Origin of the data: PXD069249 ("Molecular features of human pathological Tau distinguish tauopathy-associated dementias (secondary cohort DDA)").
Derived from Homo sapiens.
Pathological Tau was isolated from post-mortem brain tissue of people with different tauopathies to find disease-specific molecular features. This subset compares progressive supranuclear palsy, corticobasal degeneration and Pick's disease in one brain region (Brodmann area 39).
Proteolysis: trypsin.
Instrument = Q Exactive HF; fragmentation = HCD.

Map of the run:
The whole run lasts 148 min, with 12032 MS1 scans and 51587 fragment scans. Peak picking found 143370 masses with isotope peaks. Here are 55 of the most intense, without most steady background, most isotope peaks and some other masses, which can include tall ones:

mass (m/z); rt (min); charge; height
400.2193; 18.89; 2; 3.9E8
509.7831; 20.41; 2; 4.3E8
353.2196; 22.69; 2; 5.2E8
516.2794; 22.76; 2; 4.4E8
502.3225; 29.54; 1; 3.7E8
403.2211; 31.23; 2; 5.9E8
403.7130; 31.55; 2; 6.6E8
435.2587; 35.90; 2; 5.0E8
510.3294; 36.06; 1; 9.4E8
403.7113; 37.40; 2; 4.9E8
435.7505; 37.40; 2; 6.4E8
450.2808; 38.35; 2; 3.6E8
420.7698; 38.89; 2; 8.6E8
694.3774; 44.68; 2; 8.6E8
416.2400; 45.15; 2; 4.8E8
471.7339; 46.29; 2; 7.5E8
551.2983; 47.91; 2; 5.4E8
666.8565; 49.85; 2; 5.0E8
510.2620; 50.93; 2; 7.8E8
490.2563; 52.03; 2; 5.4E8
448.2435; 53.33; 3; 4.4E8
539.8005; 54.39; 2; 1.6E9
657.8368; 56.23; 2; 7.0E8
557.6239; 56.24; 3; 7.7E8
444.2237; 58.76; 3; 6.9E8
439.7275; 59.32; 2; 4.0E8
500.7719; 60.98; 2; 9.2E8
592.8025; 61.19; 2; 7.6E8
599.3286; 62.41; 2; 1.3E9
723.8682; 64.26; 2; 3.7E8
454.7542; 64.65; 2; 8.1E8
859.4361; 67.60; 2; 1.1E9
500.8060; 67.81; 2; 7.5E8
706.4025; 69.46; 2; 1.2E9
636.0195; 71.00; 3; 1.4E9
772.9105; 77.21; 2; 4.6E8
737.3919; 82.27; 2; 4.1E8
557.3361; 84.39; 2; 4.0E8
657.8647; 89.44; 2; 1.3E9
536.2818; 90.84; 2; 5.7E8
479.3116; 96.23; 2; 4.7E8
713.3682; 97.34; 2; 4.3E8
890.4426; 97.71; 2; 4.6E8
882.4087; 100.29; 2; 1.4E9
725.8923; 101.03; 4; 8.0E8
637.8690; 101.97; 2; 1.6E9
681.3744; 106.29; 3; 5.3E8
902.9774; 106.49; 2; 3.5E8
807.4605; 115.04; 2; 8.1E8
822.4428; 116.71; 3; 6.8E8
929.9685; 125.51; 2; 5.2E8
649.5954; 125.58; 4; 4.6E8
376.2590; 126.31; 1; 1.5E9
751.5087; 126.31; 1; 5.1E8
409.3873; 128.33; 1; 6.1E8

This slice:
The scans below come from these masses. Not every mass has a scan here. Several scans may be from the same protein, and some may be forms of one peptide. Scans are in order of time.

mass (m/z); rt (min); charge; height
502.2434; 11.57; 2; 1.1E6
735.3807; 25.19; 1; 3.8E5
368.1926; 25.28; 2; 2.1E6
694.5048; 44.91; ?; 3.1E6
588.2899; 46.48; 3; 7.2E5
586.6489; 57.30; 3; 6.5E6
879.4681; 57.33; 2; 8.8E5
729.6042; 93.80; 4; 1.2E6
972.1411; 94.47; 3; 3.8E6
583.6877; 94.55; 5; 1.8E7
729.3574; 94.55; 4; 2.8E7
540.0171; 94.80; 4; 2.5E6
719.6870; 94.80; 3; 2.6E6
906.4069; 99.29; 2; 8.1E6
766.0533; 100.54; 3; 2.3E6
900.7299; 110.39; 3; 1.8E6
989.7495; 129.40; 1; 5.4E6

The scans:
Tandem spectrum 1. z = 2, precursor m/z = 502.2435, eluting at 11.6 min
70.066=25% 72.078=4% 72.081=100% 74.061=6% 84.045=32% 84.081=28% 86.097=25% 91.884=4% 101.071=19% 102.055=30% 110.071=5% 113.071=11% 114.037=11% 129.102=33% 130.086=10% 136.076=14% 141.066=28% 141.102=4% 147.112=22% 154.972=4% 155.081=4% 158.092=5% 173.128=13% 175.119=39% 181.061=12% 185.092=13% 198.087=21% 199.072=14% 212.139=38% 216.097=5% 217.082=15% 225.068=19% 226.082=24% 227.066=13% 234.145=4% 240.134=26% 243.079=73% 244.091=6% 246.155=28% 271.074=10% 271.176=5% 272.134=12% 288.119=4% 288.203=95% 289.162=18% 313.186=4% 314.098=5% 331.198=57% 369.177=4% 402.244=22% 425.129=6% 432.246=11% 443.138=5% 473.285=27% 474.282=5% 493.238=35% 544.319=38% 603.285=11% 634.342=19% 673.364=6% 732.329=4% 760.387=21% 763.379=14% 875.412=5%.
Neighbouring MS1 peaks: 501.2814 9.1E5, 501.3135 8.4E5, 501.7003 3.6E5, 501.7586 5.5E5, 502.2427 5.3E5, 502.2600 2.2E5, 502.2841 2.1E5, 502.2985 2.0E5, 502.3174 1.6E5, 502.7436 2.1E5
Proposed peptide: QDSEAAINR
Est. probability: 0.99
From: Ferritin heavy chain (FTH1, P02794)
Matched peaks:
- 175.119: y1
- 289.162: y2
- 402.244: y3
- 473.285: y4
- 544.319: y5
- 673.364: y6
- 760.387: y7
- 875.412: y8
- 244.091: b2
- 158.092: y1-NH3
- 272.134: y2-NH3
- 226.082: b2-H2O
- 227.066: b2-NH3
- 314.098: b3-NH3
- 443.138: b4-NH3
- 101.071: a1
- 216.097: a2
- 493.238: prec-H2O++
- 288.119: internal SEA
- 84.045: imm. E-H2O
- 86.097: imm. L/I
- 102.055: imm. E

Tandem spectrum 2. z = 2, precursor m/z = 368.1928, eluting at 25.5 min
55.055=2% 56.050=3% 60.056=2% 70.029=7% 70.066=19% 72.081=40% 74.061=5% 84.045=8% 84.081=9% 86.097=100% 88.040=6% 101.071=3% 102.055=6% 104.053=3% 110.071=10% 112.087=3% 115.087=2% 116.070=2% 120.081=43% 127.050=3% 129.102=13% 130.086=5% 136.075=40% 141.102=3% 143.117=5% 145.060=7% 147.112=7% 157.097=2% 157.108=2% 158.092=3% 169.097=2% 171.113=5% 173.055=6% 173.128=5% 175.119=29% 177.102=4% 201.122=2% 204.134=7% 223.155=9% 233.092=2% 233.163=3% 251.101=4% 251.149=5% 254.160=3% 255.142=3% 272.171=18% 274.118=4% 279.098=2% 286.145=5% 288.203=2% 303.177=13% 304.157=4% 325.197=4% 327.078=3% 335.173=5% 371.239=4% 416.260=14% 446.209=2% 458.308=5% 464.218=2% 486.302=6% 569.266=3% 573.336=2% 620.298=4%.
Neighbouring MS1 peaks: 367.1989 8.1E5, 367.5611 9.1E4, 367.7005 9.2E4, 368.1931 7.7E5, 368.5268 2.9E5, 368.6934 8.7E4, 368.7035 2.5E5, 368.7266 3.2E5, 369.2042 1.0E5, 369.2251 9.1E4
Proposed peptide: TMSGAIR
Est. probability: 0.90
From: Palmitoyltransferase ZDHHC2 (ZDHHC2, Q9UIJ5)
Matched peaks:
- 175.119: y1
- 288.203: y2
- 416.260: y4
- 233.092: b2
- 157.108: y1-H2O
- 158.092: y1-NH3
- 74.061: a1
- 86.097: imm. L/I
- 104.053: imm. M
- 112.087: imm. R-NH3

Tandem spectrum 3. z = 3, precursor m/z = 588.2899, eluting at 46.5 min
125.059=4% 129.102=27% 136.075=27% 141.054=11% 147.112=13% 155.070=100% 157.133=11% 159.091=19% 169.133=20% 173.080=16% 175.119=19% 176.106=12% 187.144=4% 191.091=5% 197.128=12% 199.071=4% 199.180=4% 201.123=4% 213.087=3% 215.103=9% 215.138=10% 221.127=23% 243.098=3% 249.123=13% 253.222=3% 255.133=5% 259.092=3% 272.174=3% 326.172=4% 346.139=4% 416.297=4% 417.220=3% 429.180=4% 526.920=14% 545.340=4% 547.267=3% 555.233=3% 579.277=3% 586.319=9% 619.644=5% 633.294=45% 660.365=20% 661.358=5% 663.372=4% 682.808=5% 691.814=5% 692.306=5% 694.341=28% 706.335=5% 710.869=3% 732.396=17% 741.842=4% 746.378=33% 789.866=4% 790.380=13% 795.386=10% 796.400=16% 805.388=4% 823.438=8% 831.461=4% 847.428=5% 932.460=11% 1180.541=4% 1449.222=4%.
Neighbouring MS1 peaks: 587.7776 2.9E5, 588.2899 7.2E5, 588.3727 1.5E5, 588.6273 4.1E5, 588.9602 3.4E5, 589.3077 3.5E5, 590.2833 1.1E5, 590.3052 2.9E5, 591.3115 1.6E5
Proposed peptide: IAPVENDNSYDELKR
Est. probability: 0.99
From: Proteasome activator complex subunit 4 (PSME4, Q14997)
Matched peaks:
- 175.119: y1
- 416.297: y3
- 545.340: y4
- 660.365: y5
- 823.438: y6
- 691.814: y11++
- 789.866: y13++
- 526.920: y13+++
- 682.808: y11-H2O++
- 157.133: a2
- 136.075: imm. Y

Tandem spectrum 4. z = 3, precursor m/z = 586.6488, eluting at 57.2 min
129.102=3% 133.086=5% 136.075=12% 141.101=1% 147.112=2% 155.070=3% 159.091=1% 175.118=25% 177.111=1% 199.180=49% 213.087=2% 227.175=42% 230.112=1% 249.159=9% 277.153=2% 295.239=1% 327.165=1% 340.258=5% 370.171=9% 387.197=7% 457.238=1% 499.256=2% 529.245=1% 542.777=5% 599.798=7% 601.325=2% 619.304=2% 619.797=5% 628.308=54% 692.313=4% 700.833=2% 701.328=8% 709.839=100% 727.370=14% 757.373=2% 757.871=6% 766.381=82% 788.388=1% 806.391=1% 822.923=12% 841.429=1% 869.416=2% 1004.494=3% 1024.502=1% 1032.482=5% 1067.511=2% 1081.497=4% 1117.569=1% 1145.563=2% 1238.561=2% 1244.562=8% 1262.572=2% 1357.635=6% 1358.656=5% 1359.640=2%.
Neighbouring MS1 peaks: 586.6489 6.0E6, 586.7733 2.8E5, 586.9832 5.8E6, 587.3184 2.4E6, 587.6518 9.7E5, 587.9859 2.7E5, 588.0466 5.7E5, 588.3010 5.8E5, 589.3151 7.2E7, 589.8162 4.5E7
Proposed peptide: LLIYGNSNRPSGVPDR
Est. probability: 0.99
From: Immunoglobulin lambda variable 1-40 (IGLV1-40, P01703)
Matched peaks:
- 175.118: y1
- 387.197: y3
- 727.370: y7
- 499.256: y9++
- 542.777: y10++
- 599.798: y11++
- 628.308: y12++
- 709.839: y13++
- 766.381: y14++
- 822.923: y15++
- 227.175: b2
- 340.258: b3
- 370.171: y3-NH3
- 1067.511: y10-NH3
- 619.304: y12-H2O++
- 619.797: y12-NH3++
- 700.833: y13-H2O++
- 701.328: y13-NH3++
- 757.373: y14-H2O++
- 757.871: y14-NH3++
- 199.180: a2
- 213.087: internal PD
- 249.159: internal IY-CO
- 277.153: internal IY
- 136.075: imm. Y

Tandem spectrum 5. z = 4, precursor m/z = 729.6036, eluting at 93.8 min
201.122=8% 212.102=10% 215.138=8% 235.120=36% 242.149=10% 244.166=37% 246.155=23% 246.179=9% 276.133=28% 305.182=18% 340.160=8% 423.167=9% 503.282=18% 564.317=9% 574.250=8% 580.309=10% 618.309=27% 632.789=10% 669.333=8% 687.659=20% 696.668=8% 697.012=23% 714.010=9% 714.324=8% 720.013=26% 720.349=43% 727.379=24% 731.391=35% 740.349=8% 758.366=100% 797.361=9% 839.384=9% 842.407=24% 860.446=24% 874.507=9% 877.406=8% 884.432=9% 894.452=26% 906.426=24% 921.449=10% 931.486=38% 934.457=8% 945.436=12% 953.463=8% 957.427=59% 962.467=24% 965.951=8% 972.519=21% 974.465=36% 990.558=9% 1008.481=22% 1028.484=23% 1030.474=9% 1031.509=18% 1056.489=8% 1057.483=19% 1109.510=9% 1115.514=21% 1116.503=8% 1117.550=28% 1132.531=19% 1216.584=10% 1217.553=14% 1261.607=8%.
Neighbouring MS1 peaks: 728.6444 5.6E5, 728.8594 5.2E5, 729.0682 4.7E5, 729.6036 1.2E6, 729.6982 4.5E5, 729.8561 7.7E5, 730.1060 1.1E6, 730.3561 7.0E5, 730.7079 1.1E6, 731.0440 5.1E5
Proposed peptide: LATDKNDPHLC(pam)DFIETHYLN(deam)EQVK
Est. probability: 0.85
From: Ferritin heavy chain (FTH1, P02794)
Matched peaks:
- 246.179: y2
- 503.282: y4
- 618.309: y5
- 731.391: y6
- 894.452: y7
- 1031.509: y8
- 1261.607: y10
- 962.467: y15++
- 687.659: y16+++
- 720.013: y17+++
- 877.406: y21+++
- 758.366: b7
- 953.463: y15-H2O++
- 740.349: b7-H2O
- 974.465: b9-H2O
- 720.349: y17+++ isotope

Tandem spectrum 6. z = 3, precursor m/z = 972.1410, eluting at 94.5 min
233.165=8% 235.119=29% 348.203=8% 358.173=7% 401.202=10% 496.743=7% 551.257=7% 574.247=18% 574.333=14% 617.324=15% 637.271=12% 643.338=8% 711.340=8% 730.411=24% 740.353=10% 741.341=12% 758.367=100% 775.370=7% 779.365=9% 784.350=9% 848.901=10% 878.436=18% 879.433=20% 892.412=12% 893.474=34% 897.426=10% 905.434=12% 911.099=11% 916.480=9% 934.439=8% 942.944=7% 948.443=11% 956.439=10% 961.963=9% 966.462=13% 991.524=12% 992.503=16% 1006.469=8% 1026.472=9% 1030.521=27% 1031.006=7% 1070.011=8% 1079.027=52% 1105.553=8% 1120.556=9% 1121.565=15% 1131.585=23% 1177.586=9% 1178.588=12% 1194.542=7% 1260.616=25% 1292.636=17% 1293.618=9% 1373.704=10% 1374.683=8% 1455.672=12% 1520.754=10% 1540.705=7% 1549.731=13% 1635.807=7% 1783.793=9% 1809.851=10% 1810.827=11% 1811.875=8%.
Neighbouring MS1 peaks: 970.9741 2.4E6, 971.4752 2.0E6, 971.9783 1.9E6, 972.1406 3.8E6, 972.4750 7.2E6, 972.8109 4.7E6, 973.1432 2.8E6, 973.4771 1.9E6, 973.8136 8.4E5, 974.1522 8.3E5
Against scan 5, the neutral mass is about 0.98 Da lighter. Recurring here: scan 5's b7. Shifted by that mass: scan 5's y5 to 617.324, y6 to 730.411, y7 to 893.474, y8 to 1030.521, y10 to 1260.616.
Proposed peptide: LATDKNDPHLC(pam)DFIETHYLNEQVK
Est. probability: 0.99
From: Ferritin heavy chain (FTH1, P02794)
Matched peaks:
- 617.324: y5
- 730.411: y6
- 893.474: y7
- 1030.521: y8
- 1131.585: y9
- 1260.616: y10
- 1373.704: y11
- 1520.754: y12
- 1635.807: y13
- 1809.851: y14
- 905.434: y14++
- 961.963: y15++
- 1079.027: y17++
- 401.202: b4
- 643.338: b6
- 758.367: b7
- 496.743: b9++
- 1105.553: b10
- 892.412: b15++
- 942.944: b16++
- 1070.011: y17-H2O++
- 740.353: b7-H2O
- 741.341: b7-NH3
- 934.439: b16-NH3++
- 966.462: prec-NH3+++
- 235.119: internal PH
- 348.203: internal PHL
- 358.173: internal DKN
- 637.271: internal PHLC(pam)D

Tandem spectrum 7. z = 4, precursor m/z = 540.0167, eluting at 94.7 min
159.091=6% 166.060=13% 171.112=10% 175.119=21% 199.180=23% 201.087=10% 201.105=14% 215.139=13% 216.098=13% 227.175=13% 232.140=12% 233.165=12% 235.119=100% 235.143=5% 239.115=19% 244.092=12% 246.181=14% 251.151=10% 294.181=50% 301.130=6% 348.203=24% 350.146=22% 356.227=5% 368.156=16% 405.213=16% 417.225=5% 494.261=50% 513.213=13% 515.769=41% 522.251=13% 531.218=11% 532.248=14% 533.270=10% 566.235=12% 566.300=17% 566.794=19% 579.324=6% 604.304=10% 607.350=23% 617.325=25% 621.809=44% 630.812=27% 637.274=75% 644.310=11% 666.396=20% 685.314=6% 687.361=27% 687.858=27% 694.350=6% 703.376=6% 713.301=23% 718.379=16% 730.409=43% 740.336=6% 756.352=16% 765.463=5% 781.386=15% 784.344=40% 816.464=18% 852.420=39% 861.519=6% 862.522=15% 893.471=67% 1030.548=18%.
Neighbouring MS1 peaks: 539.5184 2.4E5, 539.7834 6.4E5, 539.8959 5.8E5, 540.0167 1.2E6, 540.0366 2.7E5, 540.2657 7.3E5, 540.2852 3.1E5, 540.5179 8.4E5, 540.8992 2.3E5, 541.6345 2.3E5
Relative to scan 6, the neutral mass is about 757.36 Da lighter. The peaks in common include that scan's y5, y6 and y7.
Proposed peptide: PHLC(pam)DFIETHYLNEQVK
Est. probability: 0.99
From: Ferritin heavy chain (FTH1, P02794)
Matched peaks:
- 246.181: y2
- 617.325: y5
- 730.409: y6
- 893.471: y7
- 515.769: y8++
- 630.812: y10++
- 687.361: y11++
- 235.119: b2
- 348.203: b3
- 522.251: b4
- 637.274: b5
- 784.344: b6
- 356.227: y3-H2O
- 621.809: y10-H2O++
- 756.352: a6
- 216.098: internal NE-CO
- 239.115: internal TH
- 244.092: internal NE
- 251.151: internal HL
- 301.130: internal HY
- 350.146: internal ETH-H2O
- 368.156: internal ETH
- 531.218: internal ETHY
- 687.858: y11++ isotope

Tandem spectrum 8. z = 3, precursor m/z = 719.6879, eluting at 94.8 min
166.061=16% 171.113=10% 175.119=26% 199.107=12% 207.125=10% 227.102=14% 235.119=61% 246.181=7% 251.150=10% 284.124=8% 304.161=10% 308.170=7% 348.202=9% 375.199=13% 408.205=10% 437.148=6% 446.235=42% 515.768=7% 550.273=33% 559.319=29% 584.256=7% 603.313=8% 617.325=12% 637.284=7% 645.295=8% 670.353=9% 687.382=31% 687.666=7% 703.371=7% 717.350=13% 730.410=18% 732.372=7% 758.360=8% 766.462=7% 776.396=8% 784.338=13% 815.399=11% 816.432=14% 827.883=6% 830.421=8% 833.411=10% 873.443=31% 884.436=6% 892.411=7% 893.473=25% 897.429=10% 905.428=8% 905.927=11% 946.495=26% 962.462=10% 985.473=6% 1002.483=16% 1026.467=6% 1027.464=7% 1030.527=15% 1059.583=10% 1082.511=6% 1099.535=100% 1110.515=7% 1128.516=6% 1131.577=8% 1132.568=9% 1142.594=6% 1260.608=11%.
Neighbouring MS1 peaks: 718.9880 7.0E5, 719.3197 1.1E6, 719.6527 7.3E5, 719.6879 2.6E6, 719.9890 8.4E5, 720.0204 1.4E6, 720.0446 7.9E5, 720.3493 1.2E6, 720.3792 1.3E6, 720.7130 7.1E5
The same neutral mass as scan 7, at another charge and at about the same time. Recurring here: that scan's b3, b5, b6, y2, y5, y6, y7 and y8++.
Proposed peptide: PHLC(pam)DFIETHYLNEQVK
Est. probability: 0.99
From: Ferritin heavy chain (FTH1, P02794)
Matched peaks:
- 246.181: y2
- 617.325: y5
- 730.410: y6
- 893.473: y7
- 1030.527: y8
- 515.768: y8++
- 1131.577: y9
- 1260.608: y10
- 905.428: y14++
- 235.119: b2
- 348.202: b3
- 637.284: b5
- 784.338: b6
- 897.429: b7
- 1026.467: b8
- 827.883: b13++
- 892.411: b14++
- 207.125: a2
- 437.148: internal C(pam)DF
- 905.927: y14++ isotope
- 1027.464: b8 isotope

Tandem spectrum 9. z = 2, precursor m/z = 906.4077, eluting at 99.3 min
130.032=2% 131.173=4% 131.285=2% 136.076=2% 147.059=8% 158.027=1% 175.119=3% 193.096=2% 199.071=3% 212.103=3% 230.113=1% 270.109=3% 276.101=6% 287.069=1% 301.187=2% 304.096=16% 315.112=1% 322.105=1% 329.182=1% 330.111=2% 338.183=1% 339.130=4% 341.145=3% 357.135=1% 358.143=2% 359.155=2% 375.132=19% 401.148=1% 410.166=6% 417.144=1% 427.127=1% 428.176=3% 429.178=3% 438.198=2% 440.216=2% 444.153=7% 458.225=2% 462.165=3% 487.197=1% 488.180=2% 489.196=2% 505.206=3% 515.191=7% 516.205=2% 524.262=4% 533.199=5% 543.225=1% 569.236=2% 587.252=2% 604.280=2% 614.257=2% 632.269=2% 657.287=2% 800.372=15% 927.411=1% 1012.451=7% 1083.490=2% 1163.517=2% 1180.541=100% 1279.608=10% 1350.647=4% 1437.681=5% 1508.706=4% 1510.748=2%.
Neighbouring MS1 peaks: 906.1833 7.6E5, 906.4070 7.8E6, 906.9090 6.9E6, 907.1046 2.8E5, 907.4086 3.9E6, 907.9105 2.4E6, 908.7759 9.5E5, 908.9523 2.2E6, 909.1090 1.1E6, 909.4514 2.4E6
Proposed peptide: C(pam)EASAVPAPDFEWYR
Est. probability: 0.99
From: Limbic system-associated membrane protein (LSAMP, Q13449)
Matched peaks:
- 175.119: y1
- 338.183: y2
- 524.262: y3
- 1083.490: y8
- 1180.541: y9
- 1279.608: y10
- 1350.647: y11
- 1437.681: y12
- 1508.706: y13
- 304.096: b2
- 375.132: b3
- 462.165: b4
- 533.199: b5
- 632.269: b6
- 1163.517: y9-NH3
- 444.153: b4-H2O
- 515.191: b5-H2O
- 614.257: b6-H2O
- 147.059: a1
- 276.101: a2
- 505.206: a5
- 604.280: a6
- 212.103: internal ASA-H2O
- 230.113: internal ASA
- 329.182: internal ASAV
- 359.155: internal EASA
- 489.196: internal PDFE
- 657.287: internal PAPDFE
- 136.076: imm. Y

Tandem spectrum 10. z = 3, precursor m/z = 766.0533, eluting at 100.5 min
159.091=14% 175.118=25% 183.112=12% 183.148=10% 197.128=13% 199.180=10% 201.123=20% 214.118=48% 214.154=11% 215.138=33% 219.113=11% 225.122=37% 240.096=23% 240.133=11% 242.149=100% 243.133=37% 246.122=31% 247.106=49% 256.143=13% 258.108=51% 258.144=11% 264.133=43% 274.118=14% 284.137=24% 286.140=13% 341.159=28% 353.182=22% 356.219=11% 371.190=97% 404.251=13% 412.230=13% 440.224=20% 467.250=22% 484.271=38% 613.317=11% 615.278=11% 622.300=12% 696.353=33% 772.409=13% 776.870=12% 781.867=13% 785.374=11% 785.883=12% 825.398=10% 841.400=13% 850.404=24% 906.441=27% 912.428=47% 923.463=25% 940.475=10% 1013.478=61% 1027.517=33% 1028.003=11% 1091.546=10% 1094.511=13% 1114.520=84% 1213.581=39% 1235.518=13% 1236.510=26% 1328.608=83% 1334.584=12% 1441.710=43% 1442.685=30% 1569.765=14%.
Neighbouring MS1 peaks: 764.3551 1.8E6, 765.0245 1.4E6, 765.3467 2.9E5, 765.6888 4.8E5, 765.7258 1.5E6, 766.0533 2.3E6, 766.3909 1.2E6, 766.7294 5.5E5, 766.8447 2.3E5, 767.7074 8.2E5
Proposed peptide: IQEIIEQLDVTTSEYEKEK selected as M+1
Est. probability: 0.75
Alternative assignments: IQEIIEQ(deam)LDVTTSEYEKEK, 0.15
The 1 Da shift has two readings: isotope or deamidation.
From: 60 kDa heat shock protein, mitochondrial (HSPD1, P10809)
Matched peaks (top candidate):
- 404.251: y3
- 696.353: y5
- 825.398: y6
- 912.428: y7
- 1013.478: y8
- 1114.520: y9
- 1213.581: y10
- 1328.608: y11
- 1441.710: y12
- 1569.765: y13
- 785.374: y13++
- 906.441: y15++
- 1027.517: y17++
- 1091.546: y18++
- 242.149: b2
- 371.190: b3
- 484.271: b4
- 258.144: y2-H2O
- 776.870: y13-NH3++
- 841.400: y14-NH3++
- 225.122: b2-NH3
- 353.182: b3-H2O
- 467.250: b4-NH3
- 214.154: a2
- 183.112: internal VT-H2O
- 201.123: internal VT
- 215.138: internal EI-CO
- 240.096: internal QE-H2O
- 243.133: internal EI
- 258.108: internal QE
- 356.219: internal EII

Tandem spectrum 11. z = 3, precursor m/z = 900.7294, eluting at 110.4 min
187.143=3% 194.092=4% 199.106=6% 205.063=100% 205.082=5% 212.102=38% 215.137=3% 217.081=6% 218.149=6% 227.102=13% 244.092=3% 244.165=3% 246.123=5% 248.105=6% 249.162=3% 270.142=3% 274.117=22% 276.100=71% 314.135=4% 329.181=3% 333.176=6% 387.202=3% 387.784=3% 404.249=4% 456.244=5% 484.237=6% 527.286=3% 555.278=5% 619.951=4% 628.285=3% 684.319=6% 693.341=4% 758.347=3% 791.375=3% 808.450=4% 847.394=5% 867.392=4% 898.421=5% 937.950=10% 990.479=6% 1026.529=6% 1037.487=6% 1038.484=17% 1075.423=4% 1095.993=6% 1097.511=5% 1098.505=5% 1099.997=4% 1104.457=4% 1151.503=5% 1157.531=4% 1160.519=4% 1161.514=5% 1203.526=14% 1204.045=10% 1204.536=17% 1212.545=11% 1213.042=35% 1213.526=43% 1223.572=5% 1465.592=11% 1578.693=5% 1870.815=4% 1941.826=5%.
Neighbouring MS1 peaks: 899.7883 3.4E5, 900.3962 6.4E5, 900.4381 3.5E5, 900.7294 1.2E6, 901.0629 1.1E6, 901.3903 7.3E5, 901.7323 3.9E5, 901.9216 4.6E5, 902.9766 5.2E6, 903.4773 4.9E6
Proposed peptide: M(ox)GAPESGLAEYLFDKHTLGDSDN(deam)ES
Est. probability: 0.80
From: Ferritin heavy chain (FTH1, P02794), if the peptide is right
Matched peaks:
- 1075.423: y10
- 1203.526: y11
- 1465.592: y13
- 1578.693: y14
- 1870.815: y16
- 1941.826: y17
- 1099.997: y20++
- 1213.042: y22++
- 205.063: b2
- 276.100: b3
- 217.081: y2-H2O
- 1204.045: y22-H2O++
- 1204.536: y22-NH3++
- 212.102: b3-CH4SO
- 1104.457: b11-H2O
- 248.105: a3
- 199.106: internal PE-CO
- 227.102: internal PE
- 314.135: internal PES
- 329.181: internal SGLA
- 484.237: internal PESGL
- 555.278: internal PESGLA

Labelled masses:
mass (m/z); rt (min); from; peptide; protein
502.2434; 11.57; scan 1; QDSEAAINR; FTH1
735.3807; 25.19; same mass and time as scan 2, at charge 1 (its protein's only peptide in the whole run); TMSGAIR; ZDHHC2 (rests on one peptide)
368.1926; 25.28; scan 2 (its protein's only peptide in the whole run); TMSGAIR; ZDHHC2 (rests on one peptide)
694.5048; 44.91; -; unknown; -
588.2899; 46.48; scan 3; IAPVENDNSYDELKR; PSME4
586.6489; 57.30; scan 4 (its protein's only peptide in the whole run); LLIYGNSNRPSGVPDR; IGLV1-40 (rests on one peptide)
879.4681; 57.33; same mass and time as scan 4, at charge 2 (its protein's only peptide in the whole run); LLIYGNSNRPSGVPDR; IGLV1-40 (rests on one peptide)
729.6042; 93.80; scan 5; LATDKNDPHLC(pam)DFIETHYLN(deam)EQVK; FTH1
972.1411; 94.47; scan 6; LATDKNDPHLC(pam)DFIETHYLNEQVK; FTH1
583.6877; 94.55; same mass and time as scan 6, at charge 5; LATDKNDPHLC(pam)DFIETHYLNEQVK; FTH1
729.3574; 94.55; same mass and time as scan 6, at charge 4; LATDKNDPHLC(pam)DFIETHYLNEQVK; FTH1
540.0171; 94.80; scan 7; PHLC(pam)DFIETHYLNEQVK; FTH1
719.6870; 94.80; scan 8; PHLC(pam)DFIETHYLNEQVK; FTH1
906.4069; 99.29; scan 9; C(pam)EASAVPAPDFEWYR; LSAMP
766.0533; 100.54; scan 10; IQEIIEQLDVTTSEYEKEK selected as M+1 (uncertain); HSPD1
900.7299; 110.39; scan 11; M(ox)GAPESGLAEYLFDKHTLGDSDN(deam)ES (uncertain); FTH1, if the peptide is right
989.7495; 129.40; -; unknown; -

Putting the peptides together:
- Scans 1, 5, 6, 7 and 8: 3 peptides of Ferritin heavy chain (FTH1, P02794). These scans cover residues 15-23 and 121-144 of its 183 residues. Scan 11 may belong here too.